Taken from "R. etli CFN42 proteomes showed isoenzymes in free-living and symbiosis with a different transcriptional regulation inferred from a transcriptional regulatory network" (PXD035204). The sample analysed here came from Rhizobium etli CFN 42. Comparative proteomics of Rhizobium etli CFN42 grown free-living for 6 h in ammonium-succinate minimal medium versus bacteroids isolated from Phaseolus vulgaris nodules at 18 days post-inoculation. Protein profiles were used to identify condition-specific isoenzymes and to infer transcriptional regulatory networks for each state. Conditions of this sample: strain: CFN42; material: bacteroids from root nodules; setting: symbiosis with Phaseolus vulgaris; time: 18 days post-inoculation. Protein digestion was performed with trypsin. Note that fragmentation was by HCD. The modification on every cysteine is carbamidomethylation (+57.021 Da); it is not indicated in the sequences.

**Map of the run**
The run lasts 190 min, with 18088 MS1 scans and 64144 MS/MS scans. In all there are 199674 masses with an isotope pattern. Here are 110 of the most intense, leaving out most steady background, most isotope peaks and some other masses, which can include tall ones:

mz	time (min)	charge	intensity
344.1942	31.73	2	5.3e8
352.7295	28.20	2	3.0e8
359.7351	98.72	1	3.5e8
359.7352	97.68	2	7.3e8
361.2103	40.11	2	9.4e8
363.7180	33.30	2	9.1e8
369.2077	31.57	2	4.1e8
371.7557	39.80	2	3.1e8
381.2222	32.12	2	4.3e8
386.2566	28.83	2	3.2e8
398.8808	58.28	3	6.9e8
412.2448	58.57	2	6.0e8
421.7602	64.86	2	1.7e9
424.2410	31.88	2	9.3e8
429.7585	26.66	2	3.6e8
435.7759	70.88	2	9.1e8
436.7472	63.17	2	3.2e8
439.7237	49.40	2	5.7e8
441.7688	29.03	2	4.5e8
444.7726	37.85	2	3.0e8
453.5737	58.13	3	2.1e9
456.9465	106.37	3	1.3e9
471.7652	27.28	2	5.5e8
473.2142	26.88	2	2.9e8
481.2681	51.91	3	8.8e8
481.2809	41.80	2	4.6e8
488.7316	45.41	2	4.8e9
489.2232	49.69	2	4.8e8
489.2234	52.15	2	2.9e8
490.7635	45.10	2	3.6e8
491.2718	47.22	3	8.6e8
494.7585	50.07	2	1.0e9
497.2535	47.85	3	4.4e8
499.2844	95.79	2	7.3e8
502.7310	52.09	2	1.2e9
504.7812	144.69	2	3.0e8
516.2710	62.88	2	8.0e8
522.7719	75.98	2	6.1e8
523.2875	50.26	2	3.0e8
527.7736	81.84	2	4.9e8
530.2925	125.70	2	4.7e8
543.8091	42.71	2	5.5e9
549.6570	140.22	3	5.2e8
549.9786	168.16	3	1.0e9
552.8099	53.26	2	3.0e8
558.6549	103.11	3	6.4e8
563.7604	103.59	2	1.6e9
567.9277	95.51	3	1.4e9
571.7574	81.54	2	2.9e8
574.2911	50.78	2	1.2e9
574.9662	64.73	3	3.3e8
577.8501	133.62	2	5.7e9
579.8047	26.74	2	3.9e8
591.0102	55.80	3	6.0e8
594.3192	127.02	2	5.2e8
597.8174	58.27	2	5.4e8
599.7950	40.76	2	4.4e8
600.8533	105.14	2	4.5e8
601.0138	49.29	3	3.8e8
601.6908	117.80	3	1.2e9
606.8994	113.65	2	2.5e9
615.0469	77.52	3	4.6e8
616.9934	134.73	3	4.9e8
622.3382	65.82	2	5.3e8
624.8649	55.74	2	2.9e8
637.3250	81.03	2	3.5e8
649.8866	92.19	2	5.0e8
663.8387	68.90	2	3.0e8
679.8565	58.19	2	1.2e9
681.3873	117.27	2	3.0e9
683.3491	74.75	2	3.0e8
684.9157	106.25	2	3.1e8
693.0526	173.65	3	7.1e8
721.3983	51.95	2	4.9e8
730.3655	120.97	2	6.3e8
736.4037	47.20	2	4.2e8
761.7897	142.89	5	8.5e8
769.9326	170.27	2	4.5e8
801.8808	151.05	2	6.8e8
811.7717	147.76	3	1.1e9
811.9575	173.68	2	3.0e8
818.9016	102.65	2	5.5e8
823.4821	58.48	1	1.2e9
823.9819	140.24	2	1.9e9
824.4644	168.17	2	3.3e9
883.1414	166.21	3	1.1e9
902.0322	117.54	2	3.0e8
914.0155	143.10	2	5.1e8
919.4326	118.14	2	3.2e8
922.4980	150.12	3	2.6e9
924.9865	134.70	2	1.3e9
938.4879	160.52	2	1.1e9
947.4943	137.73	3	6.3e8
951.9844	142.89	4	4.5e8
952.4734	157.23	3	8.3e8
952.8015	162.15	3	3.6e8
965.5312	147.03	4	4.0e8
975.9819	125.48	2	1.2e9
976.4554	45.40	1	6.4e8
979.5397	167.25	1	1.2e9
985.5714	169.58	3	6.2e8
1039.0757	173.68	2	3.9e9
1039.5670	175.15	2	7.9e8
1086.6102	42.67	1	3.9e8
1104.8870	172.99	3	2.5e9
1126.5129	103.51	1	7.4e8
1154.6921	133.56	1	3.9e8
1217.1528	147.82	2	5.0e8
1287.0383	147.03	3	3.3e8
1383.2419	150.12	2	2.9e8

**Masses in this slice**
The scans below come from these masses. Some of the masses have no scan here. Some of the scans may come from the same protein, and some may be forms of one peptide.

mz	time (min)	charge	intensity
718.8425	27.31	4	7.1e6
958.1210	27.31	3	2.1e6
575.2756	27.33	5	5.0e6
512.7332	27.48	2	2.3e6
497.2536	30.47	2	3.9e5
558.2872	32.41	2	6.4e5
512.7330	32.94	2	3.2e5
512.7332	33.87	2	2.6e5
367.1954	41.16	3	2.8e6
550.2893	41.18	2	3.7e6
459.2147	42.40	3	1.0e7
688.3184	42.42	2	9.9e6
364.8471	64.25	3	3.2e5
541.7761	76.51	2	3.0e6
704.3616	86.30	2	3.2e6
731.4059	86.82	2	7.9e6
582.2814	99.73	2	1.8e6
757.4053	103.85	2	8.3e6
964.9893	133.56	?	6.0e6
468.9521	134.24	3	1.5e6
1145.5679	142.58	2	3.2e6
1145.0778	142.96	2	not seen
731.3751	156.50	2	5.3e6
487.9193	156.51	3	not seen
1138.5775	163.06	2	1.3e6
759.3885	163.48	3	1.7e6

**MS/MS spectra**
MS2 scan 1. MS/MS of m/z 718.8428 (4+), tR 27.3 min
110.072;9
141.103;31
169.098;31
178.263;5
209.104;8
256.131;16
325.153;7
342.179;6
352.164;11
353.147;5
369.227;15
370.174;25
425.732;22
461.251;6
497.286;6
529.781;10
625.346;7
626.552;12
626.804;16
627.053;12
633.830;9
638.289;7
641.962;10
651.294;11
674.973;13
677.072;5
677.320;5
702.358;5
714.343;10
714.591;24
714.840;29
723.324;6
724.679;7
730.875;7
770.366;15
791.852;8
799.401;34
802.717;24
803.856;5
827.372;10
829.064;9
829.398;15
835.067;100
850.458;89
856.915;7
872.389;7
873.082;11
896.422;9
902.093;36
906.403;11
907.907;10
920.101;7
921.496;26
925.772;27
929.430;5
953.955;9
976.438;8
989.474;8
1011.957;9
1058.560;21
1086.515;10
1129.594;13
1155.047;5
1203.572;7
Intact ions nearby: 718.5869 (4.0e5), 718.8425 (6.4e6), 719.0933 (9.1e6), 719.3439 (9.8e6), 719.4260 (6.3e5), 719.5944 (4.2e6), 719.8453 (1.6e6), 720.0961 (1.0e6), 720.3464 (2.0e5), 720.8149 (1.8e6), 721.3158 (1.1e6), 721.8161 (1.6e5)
Likeliest peptide: PASNPPHGHAGHDHGHHAHAPQQQPPR
Estimated confidence: almost certain, 99%
Matched peaks:
| m/z | ion |
|---|---|
| 110.072 | imm. H |
| 141.103 | a2 |
| 169.098 | b2 |
| 209.104 | internal HA |
| 256.131 | b3 |
| 342.179 | a4 |
| 352.164 | b4-H2O |
| 353.147 | b4-NH3 |
| 369.227 | y3 |
| 370.174 | b4 |
| 425.732 | y7++ |
| 461.251 | y8++ |
| 497.286 | y4 |
| 529.781 | y9++ |
| 625.346 | y5 |
| 633.830 | y11++ |
| 638.289 | b13++ |
| 651.294 | b19+++ |
| 674.973 | b20+++ |
| 702.358 | y12++ |
| 714.343 | precursor-H2O++++ |
| 714.591 | precursor-NH3++++ |
| 714.840 | precursor-NH3++++ iso1 |
| 724.679 | y20+++ |
| 730.875 | y13++ |
| 770.366 | y21+++ |
| 799.401 | y14++ |
| 802.717 | y22+++ |
| 803.856 | b16++ |
| 835.067 | y23+++ |
| 850.458 | y7 |
| 856.915 | y15++ |
| 872.389 | b17++ |
| 873.082 | y24+++ |
| 902.093 | y25+++ |
| 907.907 | b18++ |
| 921.496 | y8 |
| 925.772 | y26+++ |
| 953.955 | y17++ |
| 976.438 | b19++ |
| 989.474 | y18++ |
| 1011.957 | b20++ |
| 1058.560 | y9 |
| 1086.515 | y20++ |
| 1129.594 | y10 |
| 1155.047 | y21++ |
| 1203.572 | y22++ |

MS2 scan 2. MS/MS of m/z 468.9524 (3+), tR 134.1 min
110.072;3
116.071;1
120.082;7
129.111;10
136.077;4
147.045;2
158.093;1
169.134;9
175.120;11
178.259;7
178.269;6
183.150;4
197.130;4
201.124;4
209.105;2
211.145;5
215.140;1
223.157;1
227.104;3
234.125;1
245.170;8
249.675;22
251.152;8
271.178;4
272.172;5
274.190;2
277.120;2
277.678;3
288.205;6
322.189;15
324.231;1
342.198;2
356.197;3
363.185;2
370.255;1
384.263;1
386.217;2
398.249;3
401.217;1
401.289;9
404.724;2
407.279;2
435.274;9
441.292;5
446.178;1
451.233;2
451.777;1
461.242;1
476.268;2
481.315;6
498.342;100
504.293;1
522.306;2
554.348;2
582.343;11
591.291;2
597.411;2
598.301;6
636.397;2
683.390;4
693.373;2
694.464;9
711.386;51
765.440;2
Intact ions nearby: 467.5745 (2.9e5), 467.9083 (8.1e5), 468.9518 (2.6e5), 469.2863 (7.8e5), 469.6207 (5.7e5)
Likeliest peptide: LHAIFEPVPLIR
Estimated confidence: almost certain, 99%
Matched peaks:
| m/z | ion |
|---|---|
| 110.072 | imm. H |
| 120.082 | imm. F |
| 158.093 | y1-NH3 |
| 169.134 | internal PV-CO |
| 175.120 | y1 |
| 183.150 | internal PL-CO |
| 197.130 | internal PV |
| 209.105 | internal HA |
| 211.145 | internal PL |
| 223.157 | a2 |
| 227.104 | internal EP |
| 249.675 | y4++ |
| 251.152 | b2 |
| 271.178 | y2-NH3 |
| 277.120 | internal FE |
| 288.205 | y2 |
| 322.189 | b3 |
| 324.231 | internal PLI |
| 356.197 | b6++ |
| 384.263 | y3-NH3 |
| 401.289 | y3 |
| 404.724 | b7++ |
| 407.279 | a4 |
| 435.274 | b4 |
| 461.242 | internal AIFE |
| 481.315 | y4-NH3 |
| 498.342 | y4 |
| 554.348 | a5 |
| 582.343 | b5 |
| 597.411 | y5 |
| 683.390 | a6 |
| 693.373 | b6-H2O |
| 694.464 | y6 |
| 711.386 | b6 |

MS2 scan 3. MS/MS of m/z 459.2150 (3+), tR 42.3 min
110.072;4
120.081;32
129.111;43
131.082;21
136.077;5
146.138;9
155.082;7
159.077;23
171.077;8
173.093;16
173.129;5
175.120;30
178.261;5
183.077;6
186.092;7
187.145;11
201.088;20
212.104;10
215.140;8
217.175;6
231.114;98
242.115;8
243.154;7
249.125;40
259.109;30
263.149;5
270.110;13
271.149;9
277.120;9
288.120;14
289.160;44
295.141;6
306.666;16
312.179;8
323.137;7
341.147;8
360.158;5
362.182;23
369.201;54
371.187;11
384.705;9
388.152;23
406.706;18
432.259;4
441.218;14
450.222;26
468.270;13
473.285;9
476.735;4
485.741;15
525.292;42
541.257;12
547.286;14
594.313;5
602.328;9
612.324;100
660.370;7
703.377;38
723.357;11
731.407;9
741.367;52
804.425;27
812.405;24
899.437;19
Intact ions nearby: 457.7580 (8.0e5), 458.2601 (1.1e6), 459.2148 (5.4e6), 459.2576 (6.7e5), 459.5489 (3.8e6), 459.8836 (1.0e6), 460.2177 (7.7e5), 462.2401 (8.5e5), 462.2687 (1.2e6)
Likeliest peptide: EFEASAESGVGHR
Estimated confidence: almost certain, 99%
Matched peaks:
| m/z | ion |
|---|---|
| 110.072 | imm. H |
| 120.081 | imm. F |
| 131.082 | internal AS-CO |
| 159.077 | internal AS |
| 173.093 | internal EA-CO |
| 175.120 | y1 |
| 183.077 | internal EA-H2O |
| 201.088 | internal EA |
| 249.125 | a2 |
| 259.109 | b2-H2O |
| 263.149 | y5++ |
| 270.110 | internal EAS-H2O |
| 277.120 | b2 |
| 288.120 | internal EAS |
| 306.666 | y6++ |
| 312.179 | y2 |
| 362.182 | y7-H2O++ |
| 369.201 | y3 |
| 371.187 | y7++ |
| 388.152 | b3-H2O |
| 406.706 | y8++ |
| 441.218 | y9-H2O++ |
| 450.222 | y9++ |
| 468.270 | y4 |
| 476.735 | y10-H2O++ |
| 485.741 | y10++ |
| 525.292 | y5 |
| 541.257 | y11-H2O++ |
| 594.313 | y6-H2O |
| 612.324 | y6 |
| 723.357 | y7-H2O |
| 741.367 | y7 |
| 812.405 | y8 |
| 899.437 | y9 |
Likely also present: ITTENALR (2+), giving b2 215.140, y4 473.285, y5 602.328, y6 703.377, y7 804.425

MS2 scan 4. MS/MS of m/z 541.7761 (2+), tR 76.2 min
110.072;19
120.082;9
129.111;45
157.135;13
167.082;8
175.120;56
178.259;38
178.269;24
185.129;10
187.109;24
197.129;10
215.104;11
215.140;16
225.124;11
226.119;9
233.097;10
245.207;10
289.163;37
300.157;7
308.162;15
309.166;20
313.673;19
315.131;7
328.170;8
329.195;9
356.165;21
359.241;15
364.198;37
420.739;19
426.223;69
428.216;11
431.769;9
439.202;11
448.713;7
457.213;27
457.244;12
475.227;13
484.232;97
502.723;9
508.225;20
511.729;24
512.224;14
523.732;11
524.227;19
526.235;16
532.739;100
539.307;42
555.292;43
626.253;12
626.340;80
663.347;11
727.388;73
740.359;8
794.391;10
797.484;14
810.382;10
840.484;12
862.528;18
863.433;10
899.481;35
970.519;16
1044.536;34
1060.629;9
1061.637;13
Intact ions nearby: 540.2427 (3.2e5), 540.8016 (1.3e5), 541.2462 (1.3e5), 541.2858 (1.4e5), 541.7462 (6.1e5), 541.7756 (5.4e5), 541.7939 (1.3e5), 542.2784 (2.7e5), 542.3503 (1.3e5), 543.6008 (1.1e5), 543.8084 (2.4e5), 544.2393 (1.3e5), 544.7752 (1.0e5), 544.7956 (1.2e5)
Likeliest peptide: (-17.03)-QMLTSLHNR
Estimated confidence: almost certain, 99%
Matched peaks:
| m/z | ion |
|---|---|
| 110.072 | imm. H |
| 175.120 | y1 |
| 289.163 | y2 |
| 313.673 | y5++ |
| 328.170 | a3 |
| 356.165 | b3 |
| 364.198 | y6++ |
| 420.739 | y7++ |
| 426.223 | y3 |
| 439.202 | b4-H2O |
| 457.213 | b4 |
| 526.235 | b5-H2O |
| 539.307 | y4 |
| 626.340 | y5 |
| 727.388 | y6 |
| 794.391 | b7 |

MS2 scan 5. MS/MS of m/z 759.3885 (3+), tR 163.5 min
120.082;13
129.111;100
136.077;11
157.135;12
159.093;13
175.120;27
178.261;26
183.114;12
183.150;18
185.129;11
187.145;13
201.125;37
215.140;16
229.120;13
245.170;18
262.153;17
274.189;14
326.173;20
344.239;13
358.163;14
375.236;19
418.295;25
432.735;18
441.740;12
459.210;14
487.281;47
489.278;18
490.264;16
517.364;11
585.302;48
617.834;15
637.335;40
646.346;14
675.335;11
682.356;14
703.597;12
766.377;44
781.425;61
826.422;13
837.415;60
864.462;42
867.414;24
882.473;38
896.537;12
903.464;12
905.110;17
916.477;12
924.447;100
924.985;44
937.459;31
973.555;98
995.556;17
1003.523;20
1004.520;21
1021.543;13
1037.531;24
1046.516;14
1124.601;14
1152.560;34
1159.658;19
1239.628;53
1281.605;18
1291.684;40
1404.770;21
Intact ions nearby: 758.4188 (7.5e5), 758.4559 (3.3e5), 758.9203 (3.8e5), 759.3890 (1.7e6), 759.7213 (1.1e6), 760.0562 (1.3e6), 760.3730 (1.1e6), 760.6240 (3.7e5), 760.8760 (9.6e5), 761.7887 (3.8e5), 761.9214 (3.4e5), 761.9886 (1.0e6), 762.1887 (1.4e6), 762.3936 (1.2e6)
Likeliest peptide: RLAEDPVTLEDLSAEFDISR
Estimated confidence: almost certain, 99%
Matched peaks:
| m/z | ion |
|---|---|
| 120.082 | imm. F |
| 157.135 | internal LA-CO |
| 175.120 | y1 |
| 183.114 | internal VT-H2O |
| 185.129 | internal LA |
| 187.145 | internal TL-CO |
| 201.125 | internal VT |
| 215.140 | internal TL |
| 229.120 | internal DL |
| 262.153 | y2 |
| 358.163 | internal LED |
| 375.236 | y3 |
| 432.735 | b8-H2O++ |
| 441.740 | b8++ |
| 459.210 | internal TLED |
| 489.278 | b9-H2O++ |
| 490.264 | y4 |
| 585.302 | b5 |
| 637.335 | y5 |
| 682.356 | b6 |
| 766.377 | y6 |
| 781.425 | b7 |
| 837.415 | y7 |
| 864.462 | b8-H2O |
| 882.473 | b8 |
| 924.447 | y8 |
| 995.556 | b9 |
| 1037.531 | y9 |
| 1124.601 | b10 |
| 1152.560 | y10 |
| 1239.628 | b11 |
| 1281.605 | y11 |

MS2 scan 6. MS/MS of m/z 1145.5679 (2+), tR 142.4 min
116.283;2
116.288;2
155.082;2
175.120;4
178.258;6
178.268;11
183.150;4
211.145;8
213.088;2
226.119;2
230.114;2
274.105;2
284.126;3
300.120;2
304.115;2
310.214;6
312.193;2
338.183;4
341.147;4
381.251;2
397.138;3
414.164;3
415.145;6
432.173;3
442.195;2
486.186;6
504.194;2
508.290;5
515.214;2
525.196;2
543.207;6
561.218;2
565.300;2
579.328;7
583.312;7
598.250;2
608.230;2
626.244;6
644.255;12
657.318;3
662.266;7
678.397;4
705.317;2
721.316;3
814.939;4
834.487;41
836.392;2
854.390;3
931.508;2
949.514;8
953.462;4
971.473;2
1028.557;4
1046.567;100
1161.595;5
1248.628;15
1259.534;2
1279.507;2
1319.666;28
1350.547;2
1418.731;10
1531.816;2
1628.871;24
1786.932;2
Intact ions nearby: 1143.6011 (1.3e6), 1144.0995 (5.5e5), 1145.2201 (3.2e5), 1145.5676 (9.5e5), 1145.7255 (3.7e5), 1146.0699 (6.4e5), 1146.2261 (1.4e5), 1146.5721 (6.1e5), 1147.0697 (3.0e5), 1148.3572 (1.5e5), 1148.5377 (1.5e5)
Likeliest peptide: ETSDAGTPLVASDPN(+0.98)GVVAGIYR
Estimated confidence: almost certain, 99%
Matched peaks:
| m/z | ion |
|---|---|
| 175.120 | y1 |
| 183.150 | internal PL-CO |
| 211.145 | internal PL |
| 213.088 | b2-H2O |
| 230.114 | internal AGT |
| 274.105 | internal SDA |
| 300.120 | b3-H2O |
| 304.115 | internal TSD |
| 310.214 | internal PLV |
| 312.193 | internal TPL |
| 338.183 | y2 |
| 381.251 | internal PLVA |
| 415.145 | b4-H2O |
| 486.186 | b5-H2O |
| 504.194 | b5 |
| 508.290 | y4 |
| 543.207 | b6-H2O |
| 561.218 | b6 |
| 579.328 | y5 |
| 583.312 | internal PLVASD |
| 644.255 | b7-H2O |
| 662.266 | b7 |
| 678.397 | y6 |
| 814.939 | y16++ |
| 834.487 | y8 |
| 854.390 | b9-H2O |
| 949.514 | y9 |
| 953.462 | b10-H2O |
| 971.473 | b10 |
| 1046.567 | y10 |
| 1161.595 | y11 |
| 1248.628 | y12 |
| 1319.666 | y13 |
| 1418.731 | y14 |
| 1531.816 | y15 |
| 1628.871 | y16 |
| 1786.932 | y18 |

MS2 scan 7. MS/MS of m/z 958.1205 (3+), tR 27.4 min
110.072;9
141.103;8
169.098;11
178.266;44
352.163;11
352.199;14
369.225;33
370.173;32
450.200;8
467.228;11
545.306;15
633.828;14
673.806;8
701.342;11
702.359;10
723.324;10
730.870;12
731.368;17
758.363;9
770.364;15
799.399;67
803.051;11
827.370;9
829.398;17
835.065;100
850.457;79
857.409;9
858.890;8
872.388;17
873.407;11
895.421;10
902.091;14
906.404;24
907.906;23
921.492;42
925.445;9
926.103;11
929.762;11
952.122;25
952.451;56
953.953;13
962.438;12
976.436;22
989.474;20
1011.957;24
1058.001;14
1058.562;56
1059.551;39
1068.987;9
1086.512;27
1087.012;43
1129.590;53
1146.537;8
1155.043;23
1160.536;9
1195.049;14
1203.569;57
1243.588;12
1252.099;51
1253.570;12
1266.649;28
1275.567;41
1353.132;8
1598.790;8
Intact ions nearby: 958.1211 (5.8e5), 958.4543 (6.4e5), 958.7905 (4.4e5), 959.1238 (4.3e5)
Same neutral mass as scan 1, in a different charge state and at about the same time. Shared peaks include scan 1's y13++, y14++, y17++, y18++, y20++, y21++, y22++ and y25+++.
Likeliest peptide: PASNPPHGHAGHDHGHHAHAPQQQPPR
Estimated confidence: almost certain, 99%
Matched peaks:
| m/z | ion |
|---|---|
| 110.072 | imm. H |
| 141.103 | a2 |
| 169.098 | b2 |
| 352.163 | b4-H2O |
| 352.199 | y3-NH3 |
| 369.225 | y3 |
| 370.173 | b4 |
| 450.200 | b5-NH3 |
| 467.228 | b5 |
| 633.828 | y11++ |
| 701.342 | b7 |
| 702.359 | y12++ |
| 730.870 | y13++ |
| 731.368 | y13++ iso1 |
| 758.363 | b8 |
| 799.399 | y14++ |
| 850.457 | y7 |
| 872.388 | b17++ |
| 895.421 | b9 |
| 902.091 | y25+++ |
| 907.906 | b18++ |
| 921.492 | y8 |
| 925.445 | y16++ |
| 952.122 | precursor-H2O+++ |
| 952.451 | precursor-NH3+++ |
| 953.953 | y17++ |
| 976.436 | b19++ |
| 989.474 | y18++ |
| 1011.957 | b20++ |
| 1058.001 | y19++ |
| 1058.562 | y9 |
| 1086.512 | y20++ |
| 1087.012 | y20++ iso1 |
| 1129.590 | y10 |
| 1146.537 | y21-NH3++ |
| 1155.043 | y21++ |
| 1160.536 | b12 |
| 1195.049 | y22-NH3++ |
| 1203.569 | y22++ |
| 1243.588 | y23-NH3++ |
| 1252.099 | y23++ |
| 1266.649 | y11 |
| 1275.567 | b13 |

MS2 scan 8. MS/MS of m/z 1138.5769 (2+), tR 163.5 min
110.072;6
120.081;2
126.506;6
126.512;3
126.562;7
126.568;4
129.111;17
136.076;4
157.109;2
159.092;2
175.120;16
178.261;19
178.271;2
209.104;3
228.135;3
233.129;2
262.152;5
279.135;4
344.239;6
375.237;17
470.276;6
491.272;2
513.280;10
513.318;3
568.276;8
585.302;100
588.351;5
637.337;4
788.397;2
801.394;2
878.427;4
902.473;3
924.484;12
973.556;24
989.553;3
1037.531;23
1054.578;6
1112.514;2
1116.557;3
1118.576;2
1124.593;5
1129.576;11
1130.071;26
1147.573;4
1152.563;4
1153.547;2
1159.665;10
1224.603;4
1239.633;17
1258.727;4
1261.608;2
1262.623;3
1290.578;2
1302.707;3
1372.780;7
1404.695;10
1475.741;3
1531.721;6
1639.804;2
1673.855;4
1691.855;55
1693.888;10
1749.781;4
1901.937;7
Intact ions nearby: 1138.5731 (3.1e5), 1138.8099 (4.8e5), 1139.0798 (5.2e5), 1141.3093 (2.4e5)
The same neutral mass as scan 5, in a different charge state and at about the same time. Recurring here: that scan's b10, b11, y1, y2, y3, y5, y9 and y10.
Likeliest peptide: RLAEDPVTLEDLSAEFDISR
Estimated confidence: highly likely, 90%
Matched peaks:
| m/z | ion |
|---|---|
| 120.081 | imm. F |
| 129.111 | a1 |
| 157.109 | y1-H2O |
| 175.120 | y1 |
| 262.152 | y2 |
| 375.237 | y3 |
| 470.276 | b4 |
| 568.276 | b5-NH3 |
| 585.302 | b5 |
| 637.337 | y5 |
| 1037.531 | y9 |
| 1124.593 | b10 |
| 1129.576 | precursor-H2O++ |
| 1130.071 | precursor-NH3++ |
| 1152.563 | y10 |
| 1239.633 | b11 |
| 1639.804 | b15 |
| 1673.855 | y15-H2O |
| 1691.855 | y15 |
| 1901.937 | b17 |

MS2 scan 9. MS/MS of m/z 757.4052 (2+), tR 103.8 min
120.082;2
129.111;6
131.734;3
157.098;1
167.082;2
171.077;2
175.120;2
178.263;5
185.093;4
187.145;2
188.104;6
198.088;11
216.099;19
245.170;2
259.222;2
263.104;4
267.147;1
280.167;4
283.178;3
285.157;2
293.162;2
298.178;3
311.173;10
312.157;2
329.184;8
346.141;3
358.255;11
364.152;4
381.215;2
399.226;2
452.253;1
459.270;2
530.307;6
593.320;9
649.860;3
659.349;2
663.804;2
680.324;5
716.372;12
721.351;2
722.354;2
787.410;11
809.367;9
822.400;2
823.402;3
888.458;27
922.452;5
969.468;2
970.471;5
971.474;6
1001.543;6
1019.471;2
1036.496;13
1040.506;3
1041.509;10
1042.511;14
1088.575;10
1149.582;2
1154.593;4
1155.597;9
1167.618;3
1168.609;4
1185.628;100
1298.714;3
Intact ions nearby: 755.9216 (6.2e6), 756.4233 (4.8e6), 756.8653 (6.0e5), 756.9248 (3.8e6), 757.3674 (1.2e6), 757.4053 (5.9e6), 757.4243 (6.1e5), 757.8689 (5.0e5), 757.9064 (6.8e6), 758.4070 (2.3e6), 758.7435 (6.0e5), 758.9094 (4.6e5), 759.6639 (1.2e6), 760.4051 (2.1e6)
Likeliest peptide: NTLPSITAGEAGLNR
Estimated confidence: almost certain, 99%
Matched peaks:
| m/z | ion |
|---|---|
| 157.098 | internal PS-CO |
| 167.082 | internal PS-H2O |
| 175.120 | y1 |
| 185.093 | internal PS |
| 188.104 | a2 |
| 198.088 | b2-H2O |
| 216.099 | b2 |
| 280.167 | internal LPS-H2O |
| 285.157 | internal GLN |
| 298.178 | internal LPS |
| 311.173 | b3-H2O |
| 312.157 | b3-NH3 |
| 329.184 | b3 |
| 399.226 | internal TLPS |
| 459.270 | y4 |
| 530.307 | y5 |
| 593.320 | y12++ |
| 649.860 | y13++ |
| 659.349 | y6 |
| 716.372 | y7 |
| 787.410 | y8 |
| 888.458 | y9 |
| 1001.543 | y10 |
| 1088.575 | y11 |
| 1167.618 | y12-H2O |
| 1168.609 | y12-NH3 |
| 1185.628 | y12 |
| 1298.714 | y13 |
Likely also present: FDTINLESTETSR (2+), giving b2 263.104, b3 364.152, y6 680.324, y7 809.367, y8 922.452, y9 1036.496, y10 1149.582

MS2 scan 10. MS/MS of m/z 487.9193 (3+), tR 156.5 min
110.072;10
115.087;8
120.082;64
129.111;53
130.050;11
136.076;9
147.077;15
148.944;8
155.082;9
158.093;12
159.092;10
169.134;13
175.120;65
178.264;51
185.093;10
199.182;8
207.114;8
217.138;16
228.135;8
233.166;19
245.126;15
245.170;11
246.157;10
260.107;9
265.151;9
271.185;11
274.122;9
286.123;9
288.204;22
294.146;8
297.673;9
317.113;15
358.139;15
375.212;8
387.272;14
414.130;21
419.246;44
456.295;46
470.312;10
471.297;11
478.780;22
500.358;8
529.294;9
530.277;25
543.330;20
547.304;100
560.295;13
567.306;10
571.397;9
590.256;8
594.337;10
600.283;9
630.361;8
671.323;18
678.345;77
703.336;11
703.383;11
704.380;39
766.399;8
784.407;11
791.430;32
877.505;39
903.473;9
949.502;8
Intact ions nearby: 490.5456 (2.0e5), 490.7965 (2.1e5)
Likeliest peptide: GPMVQSALMQMLR
Estimated confidence: almost certain, 99%
Matched peaks:
| m/z | ion |
|---|---|
| 155.082 | b2 |
| 158.093 | y1-NH3 |
| 175.120 | y1 |
| 286.123 | b3 |
| 288.204 | y2 |
| 419.246 | y3 |
| 529.294 | y4-H2O |
| 530.277 | y4-NH3 |
| 547.304 | y4 |
| 600.283 | b6 |
| 671.323 | b7 |
| 678.345 | y5 |
| 766.399 | b8-H2O |
| 784.407 | b8 |
| 791.430 | y6 |
| 949.502 | y8 |

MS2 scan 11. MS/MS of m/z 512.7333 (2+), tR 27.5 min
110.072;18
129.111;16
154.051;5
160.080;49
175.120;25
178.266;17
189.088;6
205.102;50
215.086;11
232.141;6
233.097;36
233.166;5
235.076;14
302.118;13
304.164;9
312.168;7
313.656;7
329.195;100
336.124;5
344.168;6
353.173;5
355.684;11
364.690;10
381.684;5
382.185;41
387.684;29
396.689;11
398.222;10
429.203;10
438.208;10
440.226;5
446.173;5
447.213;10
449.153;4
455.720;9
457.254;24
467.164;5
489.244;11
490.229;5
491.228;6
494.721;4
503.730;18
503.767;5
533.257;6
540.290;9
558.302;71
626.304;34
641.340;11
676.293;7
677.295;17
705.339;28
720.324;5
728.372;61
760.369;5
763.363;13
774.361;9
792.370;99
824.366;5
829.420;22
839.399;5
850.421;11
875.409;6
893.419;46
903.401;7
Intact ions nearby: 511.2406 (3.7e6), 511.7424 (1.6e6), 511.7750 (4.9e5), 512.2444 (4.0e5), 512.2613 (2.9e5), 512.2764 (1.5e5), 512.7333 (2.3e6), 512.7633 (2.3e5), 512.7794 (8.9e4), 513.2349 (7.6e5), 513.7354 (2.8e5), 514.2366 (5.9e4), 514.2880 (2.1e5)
Likeliest peptide: MTSM(+15.99)TQPGR
Estimated confidence: almost certain, 99%
Matched peaks:
| m/z | ion |
|---|---|
| 175.120 | y1 |
| 189.088 | internal TS |
| 205.102 | a2 |
| 215.086 | b2-H2O |
| 232.141 | y2 |
| 233.097 | b2 |
| 235.076 | internal SM(+15.99) |
| 302.118 | b3-H2O |
| 312.168 | y3-NH3 |
| 329.195 | y3 |
| 336.124 | internal TSM(+15.99) |
| 344.168 | y6-H2O++ |
| 353.173 | y6++ |
| 364.690 | y7-CH4SO++ |
| 387.684 | y7-H2O++ |
| 396.689 | y7++ |
| 438.208 | y8-H2O++ |
| 440.226 | y4-NH3 |
| 447.213 | y8++ |
| 449.153 | b4-H2O |
| 457.254 | y4 |
| 467.164 | b4 |
| 503.730 | precursor-H2O++ |
| 540.290 | y5-H2O |
| 558.302 | y5 |
| 641.340 | y6-CH4SO |
| 705.339 | y6 |
| 728.372 | y7-CH4SO |
| 774.361 | y7-H2O |
| 792.370 | y7 |
| 829.420 | y8-CH4SO |
| 875.409 | y8-H2O |
| 893.419 | y8 |

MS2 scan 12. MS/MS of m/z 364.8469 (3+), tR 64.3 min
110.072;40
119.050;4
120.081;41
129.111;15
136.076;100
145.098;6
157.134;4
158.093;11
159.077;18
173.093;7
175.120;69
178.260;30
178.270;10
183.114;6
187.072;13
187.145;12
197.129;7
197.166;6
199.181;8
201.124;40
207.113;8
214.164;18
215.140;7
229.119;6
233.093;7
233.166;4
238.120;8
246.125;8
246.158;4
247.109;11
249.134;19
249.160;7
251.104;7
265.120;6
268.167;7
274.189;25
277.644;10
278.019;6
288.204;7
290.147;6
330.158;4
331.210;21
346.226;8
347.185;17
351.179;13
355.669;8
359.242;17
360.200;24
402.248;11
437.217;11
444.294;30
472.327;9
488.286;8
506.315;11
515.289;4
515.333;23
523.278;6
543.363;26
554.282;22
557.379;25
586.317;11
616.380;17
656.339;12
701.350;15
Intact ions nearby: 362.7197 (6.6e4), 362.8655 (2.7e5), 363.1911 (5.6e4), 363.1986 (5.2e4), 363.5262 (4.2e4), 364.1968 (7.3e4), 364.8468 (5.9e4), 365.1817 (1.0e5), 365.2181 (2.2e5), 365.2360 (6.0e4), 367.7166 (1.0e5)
Likeliest peptide: YDIFGHGGAR
Estimated confidence: almost certain, 99%
Matched peaks:
| m/z | ion |
|---|---|
| 110.072 | imm. H |
| 120.081 | imm. F |
| 136.076 | imm. Y |
| 158.093 | y1-NH3 |
| 175.120 | y1 |
| 246.158 | y2 |
| 249.134 | y5++ |
| 251.104 | a2 |
| 277.644 | y6++ |
| 351.179 | y7++ |
| 360.200 | y4 |
| 554.282 | y6 |
| 701.350 | y7 |

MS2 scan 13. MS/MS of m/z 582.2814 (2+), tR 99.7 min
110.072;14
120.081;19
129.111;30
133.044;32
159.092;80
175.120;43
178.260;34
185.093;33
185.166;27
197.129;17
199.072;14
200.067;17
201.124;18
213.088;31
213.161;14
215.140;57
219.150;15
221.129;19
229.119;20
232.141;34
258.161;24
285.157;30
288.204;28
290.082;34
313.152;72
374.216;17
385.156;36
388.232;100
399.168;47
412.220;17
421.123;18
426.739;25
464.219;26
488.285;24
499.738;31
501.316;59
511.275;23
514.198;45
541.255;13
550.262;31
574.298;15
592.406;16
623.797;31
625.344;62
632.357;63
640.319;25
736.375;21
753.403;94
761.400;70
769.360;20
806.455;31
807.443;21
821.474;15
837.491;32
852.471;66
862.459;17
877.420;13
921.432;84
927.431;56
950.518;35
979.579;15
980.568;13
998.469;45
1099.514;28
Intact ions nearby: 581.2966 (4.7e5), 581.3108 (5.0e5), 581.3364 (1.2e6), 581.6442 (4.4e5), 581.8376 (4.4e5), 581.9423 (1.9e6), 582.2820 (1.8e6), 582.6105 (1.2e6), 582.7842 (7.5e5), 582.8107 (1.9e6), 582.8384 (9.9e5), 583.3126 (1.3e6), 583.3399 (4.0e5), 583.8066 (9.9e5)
Likeliest peptide: ELCEMIGVGR
Estimated confidence: almost certain, 99%
Matched peaks:
| m/z | ion |
|---|---|
| 133.044 | imm. C(cam) |
| 175.120 | y1 |
| 215.140 | a2 |
| 232.141 | y2 |
| 385.156 | b3-H2O |
| 388.232 | y4 |
| 421.123 | internal CEM |
| 501.316 | y5 |
| 514.198 | b4-H2O |
| 632.357 | y6 |
| 761.400 | y7 |
| 921.432 | y8 |
Likely also present: DPWVFTAGTEEHQAR (3+), giving b2 213.088, y3 374.216, b3 399.168, y4 511.275, y5 640.319, y6 769.360, y8 927.431, y9 998.469, y10 1099.514

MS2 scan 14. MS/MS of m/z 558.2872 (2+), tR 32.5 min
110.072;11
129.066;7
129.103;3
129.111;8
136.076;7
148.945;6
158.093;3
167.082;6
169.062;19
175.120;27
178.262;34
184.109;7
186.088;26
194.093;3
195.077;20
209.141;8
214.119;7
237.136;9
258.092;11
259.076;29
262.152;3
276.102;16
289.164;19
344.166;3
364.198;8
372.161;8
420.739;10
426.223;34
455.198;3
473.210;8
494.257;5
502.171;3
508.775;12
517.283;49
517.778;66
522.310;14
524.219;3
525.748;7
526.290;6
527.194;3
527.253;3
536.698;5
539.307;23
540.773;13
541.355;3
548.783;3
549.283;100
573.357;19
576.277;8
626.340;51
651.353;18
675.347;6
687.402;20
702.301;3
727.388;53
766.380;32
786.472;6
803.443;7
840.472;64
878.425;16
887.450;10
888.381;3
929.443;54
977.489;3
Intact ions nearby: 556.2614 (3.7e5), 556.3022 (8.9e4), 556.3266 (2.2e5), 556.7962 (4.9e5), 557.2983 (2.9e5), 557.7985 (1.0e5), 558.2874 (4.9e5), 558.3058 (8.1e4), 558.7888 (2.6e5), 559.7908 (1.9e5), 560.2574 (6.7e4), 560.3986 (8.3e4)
Against scan 4, the neutral mass is about 33.02 Da heavier. Recurring here: scan 4's y1, y2, y3, y4, y5, y6, y6++ and y7++.
Likeliest peptide: QM(+15.99)LTSLHNR
Estimated confidence: almost certain, 99%
Matched peaks:
| m/z | ion |
|---|---|
| 110.072 | imm. H |
| 158.093 | y1-NH3 |
| 175.120 | y1 |
| 258.092 | b2-H2O |
| 259.076 | b2-NH3 |
| 276.102 | b2 |
| 289.164 | y2 |
| 364.198 | y6++ |
| 372.161 | b3-NH3 |
| 420.739 | y7++ |
| 426.223 | y3 |
| 473.210 | b4-NH3 |
| 494.257 | y8++ |
| 526.290 | precursor-CH4SO++ |
| 539.307 | y4 |
| 549.283 | precursor-H2O++ |
| 626.340 | y5 |
| 727.388 | y6 |
| 840.472 | y7 |

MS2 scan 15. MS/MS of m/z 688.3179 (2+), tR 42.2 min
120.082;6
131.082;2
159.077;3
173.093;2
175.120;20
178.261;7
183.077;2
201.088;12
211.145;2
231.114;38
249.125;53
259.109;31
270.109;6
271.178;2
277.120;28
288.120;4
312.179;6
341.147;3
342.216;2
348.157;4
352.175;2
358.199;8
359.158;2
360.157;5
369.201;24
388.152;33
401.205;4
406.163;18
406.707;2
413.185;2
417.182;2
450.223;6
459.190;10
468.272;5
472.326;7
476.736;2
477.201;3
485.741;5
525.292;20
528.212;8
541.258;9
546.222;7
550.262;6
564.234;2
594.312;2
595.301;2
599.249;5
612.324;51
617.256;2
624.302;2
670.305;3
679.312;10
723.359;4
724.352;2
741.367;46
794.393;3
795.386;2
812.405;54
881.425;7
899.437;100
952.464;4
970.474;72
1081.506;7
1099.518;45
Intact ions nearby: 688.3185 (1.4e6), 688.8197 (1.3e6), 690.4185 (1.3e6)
Same neutral mass as scan 3, in a different charge state and at about the same time. The peaks in common include that scan's y5, y6, y7, y8, y8++, y9, y9++ and y10++.
Likeliest peptide: EFEASAESGVGHR
Estimated confidence: almost certain, 99%
Matched peaks:
| m/z | ion |
|---|---|
| 120.082 | imm. F |
| 131.082 | internal AS-CO |
| 159.077 | internal AS |
| 173.093 | internal EA-CO |
| 175.120 | y1 |
| 183.077 | internal EA-H2O |
| 201.088 | internal EA |
| 249.125 | a2 |
| 259.109 | b2-H2O |
| 270.109 | internal EAS-H2O |
| 277.120 | b2 |
| 288.120 | internal EAS |
| 312.179 | y2 |
| 348.157 | internal FEA |
| 352.175 | y3-NH3 |
| 359.158 | internal EASA |
| 369.201 | y3 |
| 388.152 | b3-H2O |
| 406.163 | b3 |
| 406.707 | y8++ |
| 450.223 | y9++ |
| 459.190 | b4-H2O |
| 468.272 | y4 |
| 476.736 | y10-H2O++ |
| 477.201 | b4 |
| 485.741 | y10++ |
| 525.292 | y5 |
| 541.258 | y11-H2O++ |
| 546.222 | b5-H2O |
| 550.262 | y11++ |
| 564.234 | b5 |
| 594.312 | y6-H2O |
| 595.301 | y6-NH3 |
| 612.324 | y6 |
| 617.256 | b6-H2O |
| 679.312 | precursor-H2O++ |
| 723.359 | y7-H2O |
| 741.367 | y7 |
| 794.393 | y8-H2O |
| 795.386 | y8-NH3 |
| 812.405 | y8 |
| 881.425 | y9-H2O |
| 899.437 | y9 |
| 952.464 | y10-H2O |
| 970.474 | y10 |
| 1081.506 | y11-H2O |
| 1099.518 | y11 |

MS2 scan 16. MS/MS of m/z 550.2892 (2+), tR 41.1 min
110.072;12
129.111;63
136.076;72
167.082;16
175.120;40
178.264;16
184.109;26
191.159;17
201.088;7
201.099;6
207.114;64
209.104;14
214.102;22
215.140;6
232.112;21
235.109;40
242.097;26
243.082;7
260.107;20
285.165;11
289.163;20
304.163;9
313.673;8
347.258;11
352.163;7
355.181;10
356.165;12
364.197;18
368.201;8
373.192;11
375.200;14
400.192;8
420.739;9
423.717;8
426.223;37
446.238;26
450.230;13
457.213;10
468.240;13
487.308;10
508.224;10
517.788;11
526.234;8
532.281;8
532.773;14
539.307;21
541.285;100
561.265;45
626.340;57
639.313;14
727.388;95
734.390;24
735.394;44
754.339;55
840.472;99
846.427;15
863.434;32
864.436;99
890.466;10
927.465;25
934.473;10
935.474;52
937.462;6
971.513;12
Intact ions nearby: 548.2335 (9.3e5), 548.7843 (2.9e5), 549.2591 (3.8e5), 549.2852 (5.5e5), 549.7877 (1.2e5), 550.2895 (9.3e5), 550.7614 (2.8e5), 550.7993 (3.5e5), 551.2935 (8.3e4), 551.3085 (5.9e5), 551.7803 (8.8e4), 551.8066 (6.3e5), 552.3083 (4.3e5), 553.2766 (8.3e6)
Relative to scan 14, the neutral mass is about 16.00 Da lighter. The peaks in common include scan 14's y2, y3, y4, y5, y6, y6++, y7 and y7++. Shifted by that mass: that scan's b2 to 260.107.
Likeliest peptide: QMLTSLHNR
Estimated confidence: almost certain, 99%
Matched peaks:
| m/z | ion |
|---|---|
| 110.072 | imm. H |
| 175.120 | y1 |
| 215.140 | internal LT |
| 232.112 | a2 |
| 242.097 | b2-H2O |
| 243.082 | b2-NH3 |
| 260.107 | b2 |
| 289.163 | y2 |
| 313.673 | y5++ |
| 355.181 | b3-H2O |
| 356.165 | b3-NH3 |
| 364.197 | y6++ |
| 373.192 | b3 |
| 420.739 | y7++ |
| 426.223 | y3 |
| 457.213 | b4-NH3 |
| 539.307 | y4 |
| 541.285 | precursor-H2O++ |
| 626.340 | y5 |
| 727.388 | y6 |
| 840.472 | y7 |
| 971.513 | y8 |

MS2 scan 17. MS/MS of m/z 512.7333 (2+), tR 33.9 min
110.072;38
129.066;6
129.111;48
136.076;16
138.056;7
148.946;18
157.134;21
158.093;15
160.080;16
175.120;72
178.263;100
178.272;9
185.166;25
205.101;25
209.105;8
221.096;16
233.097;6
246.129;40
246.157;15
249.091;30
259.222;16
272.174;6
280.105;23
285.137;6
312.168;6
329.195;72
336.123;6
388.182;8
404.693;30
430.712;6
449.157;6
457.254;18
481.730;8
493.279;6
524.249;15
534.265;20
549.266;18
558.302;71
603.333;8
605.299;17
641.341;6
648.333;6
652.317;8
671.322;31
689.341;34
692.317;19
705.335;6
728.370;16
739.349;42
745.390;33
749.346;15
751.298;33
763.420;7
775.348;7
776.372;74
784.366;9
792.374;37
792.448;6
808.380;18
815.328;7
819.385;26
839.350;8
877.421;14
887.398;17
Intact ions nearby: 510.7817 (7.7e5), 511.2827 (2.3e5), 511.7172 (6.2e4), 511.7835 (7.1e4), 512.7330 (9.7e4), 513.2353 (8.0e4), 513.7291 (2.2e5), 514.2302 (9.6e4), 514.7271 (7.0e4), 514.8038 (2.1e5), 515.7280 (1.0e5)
The same precursor as scan 11, but 6 min later. A modification may sit on another residue here, which would move the fragments between the two sites. Recurring here: scan 11's y1, y3, y4 and y5.
Likeliest peptide: M(+15.99)TSMTQPGR
Estimated confidence: almost certain, 99%
Matched peaks:
| m/z | ion |
|---|---|
| 158.093 | y1-NH3 |
| 175.120 | y1 |
| 221.096 | a2 |
| 249.091 | b2 |
| 312.168 | y3-NH3 |
| 329.195 | y3 |
| 336.123 | b3 |
| 449.157 | b4-H2O |
| 457.254 | y4 |
| 558.302 | y5 |
| 671.322 | y6-H2O |
| 689.341 | y6 |
| 776.372 | y7 |
| 877.421 | y8 |

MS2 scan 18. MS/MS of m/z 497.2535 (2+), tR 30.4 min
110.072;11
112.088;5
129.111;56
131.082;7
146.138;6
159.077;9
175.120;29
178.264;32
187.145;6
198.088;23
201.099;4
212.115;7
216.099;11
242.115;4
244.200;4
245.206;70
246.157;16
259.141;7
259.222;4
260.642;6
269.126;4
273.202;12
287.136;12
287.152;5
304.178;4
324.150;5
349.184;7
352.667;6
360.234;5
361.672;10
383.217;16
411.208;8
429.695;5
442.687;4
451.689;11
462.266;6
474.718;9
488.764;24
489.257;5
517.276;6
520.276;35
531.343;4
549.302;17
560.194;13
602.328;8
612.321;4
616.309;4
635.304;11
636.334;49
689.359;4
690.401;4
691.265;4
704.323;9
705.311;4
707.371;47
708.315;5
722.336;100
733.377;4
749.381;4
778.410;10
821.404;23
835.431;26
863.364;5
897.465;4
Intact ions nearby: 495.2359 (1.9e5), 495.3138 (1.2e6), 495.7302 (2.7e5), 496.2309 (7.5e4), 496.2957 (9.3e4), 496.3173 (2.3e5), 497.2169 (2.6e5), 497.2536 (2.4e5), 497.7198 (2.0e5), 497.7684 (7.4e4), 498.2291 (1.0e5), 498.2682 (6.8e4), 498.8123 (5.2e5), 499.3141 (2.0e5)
Likeliest peptide: ASGAASSLSSR
Estimated confidence: almost certain, 99%
Matched peaks:
| m/z | ion |
|---|---|
| 112.088 | imm. R-NH3 |
| 131.082 | a2 |
| 159.077 | b2 |
| 175.120 | y1 |
| 198.088 | b3-H2O |
| 216.099 | b3 |
| 259.141 | a4 |
| 269.126 | b4-H2O |
| 287.136 | b4 |
| 349.184 | y3 |
| 462.266 | y4 |
| 549.302 | y5 |
| 636.334 | y6 |
| 689.359 | y7-H2O |
| 707.371 | y7 |
| 778.410 | y8 |
| 835.431 | y9 |

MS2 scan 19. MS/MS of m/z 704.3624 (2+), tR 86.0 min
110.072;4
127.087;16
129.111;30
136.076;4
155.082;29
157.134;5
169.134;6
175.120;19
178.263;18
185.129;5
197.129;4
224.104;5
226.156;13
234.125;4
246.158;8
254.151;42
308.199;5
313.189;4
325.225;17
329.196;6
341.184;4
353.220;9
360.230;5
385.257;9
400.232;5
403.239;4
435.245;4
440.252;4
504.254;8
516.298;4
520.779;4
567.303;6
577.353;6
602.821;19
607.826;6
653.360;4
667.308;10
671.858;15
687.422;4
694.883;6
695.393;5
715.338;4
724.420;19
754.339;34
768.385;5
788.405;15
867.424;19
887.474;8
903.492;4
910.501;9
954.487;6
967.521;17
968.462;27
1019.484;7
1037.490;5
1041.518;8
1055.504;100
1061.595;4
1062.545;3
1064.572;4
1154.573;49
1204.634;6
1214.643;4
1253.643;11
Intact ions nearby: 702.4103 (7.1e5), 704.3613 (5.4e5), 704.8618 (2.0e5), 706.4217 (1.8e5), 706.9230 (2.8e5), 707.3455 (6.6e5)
Likeliest peptide: GPVVSTISYEEAR
Estimated confidence: almost certain, 99%
Matched peaks:
| m/z | ion |
|---|---|
| 127.087 | a2 |
| 136.076 | imm. Y |
| 155.082 | b2 |
| 169.134 | internal PV-CO |
| 175.120 | y1 |
| 197.129 | internal PV |
| 226.156 | a3 |
| 246.158 | y2 |
| 254.151 | b3 |
| 325.225 | a4 |
| 353.220 | b4 |
| 440.252 | b5 |
| 667.308 | y5 |
| 754.339 | y6 |
| 867.424 | y7 |
| 1037.490 | y9-H2O |
| 1055.504 | y9 |
| 1154.573 | y10 |
| 1253.643 | y11 |

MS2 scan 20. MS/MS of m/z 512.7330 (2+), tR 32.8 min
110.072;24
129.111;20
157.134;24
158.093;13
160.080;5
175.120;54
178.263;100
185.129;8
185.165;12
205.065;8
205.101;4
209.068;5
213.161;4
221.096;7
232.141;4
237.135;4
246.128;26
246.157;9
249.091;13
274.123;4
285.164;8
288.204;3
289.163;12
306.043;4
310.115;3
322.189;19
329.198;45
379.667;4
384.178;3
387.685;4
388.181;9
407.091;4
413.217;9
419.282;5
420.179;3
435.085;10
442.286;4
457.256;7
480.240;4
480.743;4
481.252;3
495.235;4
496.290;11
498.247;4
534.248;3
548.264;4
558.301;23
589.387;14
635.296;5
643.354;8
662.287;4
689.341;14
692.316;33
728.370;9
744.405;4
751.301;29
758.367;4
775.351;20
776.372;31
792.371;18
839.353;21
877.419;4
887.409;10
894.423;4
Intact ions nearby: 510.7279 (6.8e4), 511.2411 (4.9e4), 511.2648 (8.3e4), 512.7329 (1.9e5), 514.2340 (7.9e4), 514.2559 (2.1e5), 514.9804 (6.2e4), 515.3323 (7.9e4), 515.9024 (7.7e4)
Same precursor as scan 11, but 5 min later. A modification may sit on another residue here, which would move the fragments between the two sites. Recurring here: scan 11's y1, y2, y3, y4 and y5.
Likeliest peptide: M(+15.99)TSMTQPGR
Estimated confidence: almost certain, 99%
Matched peaks:
| m/z | ion |
|---|---|
| 158.093 | y1-NH3 |
| 175.120 | y1 |
| 221.096 | a2 |
| 232.141 | y2 |
| 249.091 | b2 |
| 329.198 | y3 |
| 457.256 | y4 |
| 558.301 | y5 |
| 689.341 | y6 |
| 758.367 | y7-H2O |
| 776.372 | y7 |
| 877.419 | y8 |

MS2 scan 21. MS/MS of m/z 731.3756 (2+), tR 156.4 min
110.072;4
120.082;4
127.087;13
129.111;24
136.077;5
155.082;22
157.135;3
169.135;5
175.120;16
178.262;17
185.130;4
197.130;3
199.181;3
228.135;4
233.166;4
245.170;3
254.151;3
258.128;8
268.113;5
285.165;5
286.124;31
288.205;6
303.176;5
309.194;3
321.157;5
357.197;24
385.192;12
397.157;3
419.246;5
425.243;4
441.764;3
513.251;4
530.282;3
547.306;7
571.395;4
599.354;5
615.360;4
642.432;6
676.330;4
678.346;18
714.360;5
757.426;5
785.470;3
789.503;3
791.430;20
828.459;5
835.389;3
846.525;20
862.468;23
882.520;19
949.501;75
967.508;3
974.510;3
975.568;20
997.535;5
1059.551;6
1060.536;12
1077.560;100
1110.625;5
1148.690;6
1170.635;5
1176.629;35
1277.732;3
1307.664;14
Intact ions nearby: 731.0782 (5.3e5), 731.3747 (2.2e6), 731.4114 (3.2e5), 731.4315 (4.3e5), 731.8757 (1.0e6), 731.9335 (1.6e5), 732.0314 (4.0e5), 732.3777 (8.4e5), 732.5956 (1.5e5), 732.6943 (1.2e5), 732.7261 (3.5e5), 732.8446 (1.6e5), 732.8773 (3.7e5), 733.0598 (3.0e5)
The same neutral mass as scan 10, at another charge and at about the same time. Recurring here: that scan's b3, y1, y2, y3, y4, y5, y6 and y8.
Likeliest peptide: GPMVQSALMQMLR
Estimated confidence: almost certain, 99%
Matched peaks:
| m/z | ion |
|---|---|
| 127.087 | a2 |
| 155.082 | b2 |
| 157.135 | internal AL-CO |
| 175.120 | y1 |
| 185.130 | internal AL |
| 228.135 | internal VQ |
| 258.128 | a3 |
| 268.113 | b3-H2O |
| 286.124 | b3 |
| 288.205 | y2 |
| 357.197 | a4 |
| 385.192 | b4 |
| 419.246 | y3 |
| 513.251 | b5 |
| 530.282 | y4-NH3 |
| 547.306 | y4 |
| 678.346 | y5 |
| 791.430 | y6 |
| 862.468 | y7 |
| 949.501 | y8 |
| 1059.551 | y9-H2O |
| 1060.536 | y9-NH3 |
| 1077.560 | y9 |
| 1176.629 | y10 |
| 1307.664 | y11 |

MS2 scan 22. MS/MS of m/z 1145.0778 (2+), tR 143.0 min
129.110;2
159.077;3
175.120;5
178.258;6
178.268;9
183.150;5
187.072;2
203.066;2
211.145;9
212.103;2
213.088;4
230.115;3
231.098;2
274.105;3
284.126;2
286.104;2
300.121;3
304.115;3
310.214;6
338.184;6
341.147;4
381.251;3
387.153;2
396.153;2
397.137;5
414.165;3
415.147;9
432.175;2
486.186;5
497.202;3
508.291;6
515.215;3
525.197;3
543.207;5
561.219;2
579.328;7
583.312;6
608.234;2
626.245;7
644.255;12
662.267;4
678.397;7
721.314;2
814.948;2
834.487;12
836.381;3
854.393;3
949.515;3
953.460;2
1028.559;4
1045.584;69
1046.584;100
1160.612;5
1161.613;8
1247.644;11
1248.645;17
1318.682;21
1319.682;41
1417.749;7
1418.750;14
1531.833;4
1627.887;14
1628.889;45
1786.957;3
Compared with scan 6, the neutral mass is about 0.98 Da lighter. Shared peaks include scan 6's b6, b7, y1, y2, y4, y5, y6 and y8. Shifted by that mass: scan 6's y10 to 1045.584, y11 to 1160.612, y12 to 1247.644, y13 to 1318.682, y14 to 1417.749.
Likeliest peptide: ETSDAGTPLVASDPNGVVAGIYR
Estimated confidence: almost certain, 99%
Matched peaks:
| m/z | ion |
|---|---|
| 175.120 | y1 |
| 212.103 | internal AGT-H2O |
| 213.088 | b2-H2O |
| 230.115 | internal AGT |
| 231.098 | b2 |
| 274.105 | internal SDA |
| 286.104 | internal TSD-H2O |
| 300.121 | b3-H2O |
| 304.115 | internal TSD |
| 310.214 | internal PLV |
| 338.184 | y2 |
| 381.251 | internal PLVA |
| 414.165 | internal SDPN |
| 415.147 | b4-H2O |
| 486.186 | b5-H2O |
| 508.291 | y4 |
| 543.207 | b6-H2O |
| 561.219 | b6 |
| 579.328 | y5 |
| 583.312 | internal PLVASD |
| 644.255 | b7-H2O |
| 662.267 | b7 |
| 678.397 | y6 |
| 834.487 | y8 |
| 854.393 | b9-H2O |
| 953.460 | b10-H2O |
| 1028.559 | y10-NH3 |
| 1045.584 | y10 |
| 1160.612 | y11 |
| 1247.644 | y12 |
| 1248.645 | y12 iso1 |
| 1318.682 | y13 |
| 1417.749 | y14 |
| 1627.887 | y16 |

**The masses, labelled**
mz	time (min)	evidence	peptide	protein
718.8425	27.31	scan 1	PASNPPHGHAGHDHGHHAHAPQQQPPR	Iron-sulfur cluster carrier protein (Q2KBW6)
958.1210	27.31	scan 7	PASNPPHGHAGHDHGHHAHAPQQQPPR	Iron-sulfur cluster carrier protein (Q2KBW6)
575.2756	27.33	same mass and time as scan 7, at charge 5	PASNPPHGHAGHDHGHHAHAPQQQPPR	Iron-sulfur cluster carrier protein (Q2KBW6)
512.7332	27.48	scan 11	MTSM(+15.99)TQPGR	Probable transcriptional regulator protein, GntR family (Q8KL11)
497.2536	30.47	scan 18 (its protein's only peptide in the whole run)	ASGAASSLSSR	ndiA3 (rests on one peptide)
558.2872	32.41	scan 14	QM(+15.99)LTSLHNR	Probable transcriptional regulator protein, GntR family (Q8KL11)
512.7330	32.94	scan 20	M(+15.99)TSMTQPGR	Probable transcriptional regulator protein, GntR family (Q8KL11)
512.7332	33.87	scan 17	M(+15.99)TSMTQPGR	Probable transcriptional regulator protein, GntR family (Q8KL11)
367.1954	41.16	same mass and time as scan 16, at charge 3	QMLTSLHNR	Probable transcriptional regulator protein, GntR family (Q8KL11)
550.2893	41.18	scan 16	QMLTSLHNR	Probable transcriptional regulator protein, GntR family (Q8KL11)
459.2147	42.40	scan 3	EFEASAESGVGHR	Probable transcriptional regulator protein, GntR family (Q8KL11)
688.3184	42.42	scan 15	EFEASAESGVGHR	Probable transcriptional regulator protein, GntR family (Q8KL11)
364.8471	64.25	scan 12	YDIFGHGGAR	Iron-sulfur cluster carrier protein (Q2KBW6)
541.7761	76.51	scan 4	(-17.03)-QMLTSLHNR	Probable transcriptional regulator protein, GntR family (Q8KL11)
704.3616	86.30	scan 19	GPVVSTISYEEAR	a variant or close relative of Probable transcriptional regulator protein, GntR family (Q8KL11)
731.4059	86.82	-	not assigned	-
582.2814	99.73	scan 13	ELCEMIGVGR	Probable transcriptional regulator protein, GntR family (Q8KL11)
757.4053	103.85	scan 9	NTLPSITAGEAGLNR	rpoH1
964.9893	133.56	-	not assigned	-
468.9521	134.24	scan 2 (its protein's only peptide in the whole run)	LHAIFEPVPLIR	Hypothetical conserved protein (Q2JYC5) (rests on one peptide)
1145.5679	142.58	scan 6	ETSDAGTPLVASDPN(+0.98)GVVAGIYR	Iron-sulfur cluster carrier protein (Q2KBW6)
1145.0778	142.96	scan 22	ETSDAGTPLVASDPNGVVAGIYR	Iron-sulfur cluster carrier protein (Q2KBW6)
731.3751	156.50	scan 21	GPMVQSALMQMLR	Iron-sulfur cluster carrier protein (Q2KBW6)
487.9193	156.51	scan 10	GPMVQSALMQMLR	Iron-sulfur cluster carrier protein (Q2KBW6)
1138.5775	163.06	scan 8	RLAEDPVTLEDLSAEFDISR	rpoH1
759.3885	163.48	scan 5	RLAEDPVTLEDLSAEFDISR	rpoH1

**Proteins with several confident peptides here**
- Scans 1, 6, 7, 10, 12, 21 and 22: 4 peptides of Iron-sulfur cluster carrier protein (RHE_CH00859, Q2KBW6). These scans cover residues 94-120, 219-231, 312-321 and 343-365 of its 389 residues.
- Scans 3, 4, 11, 13, 14, 15, 16, 17, 19 and 20: 5 peptides of Probable transcriptional regulator protein, GntR family (RHE_PD00082, Q8KL11) or of its close relatives.
- Scans 5, 8 and 9: 2 peptides of RNA polymerase sigma factor RpoH (rpoH1, Q2K4Y1). These scans cover residues 4-18 and 247-266 of its 302 residues.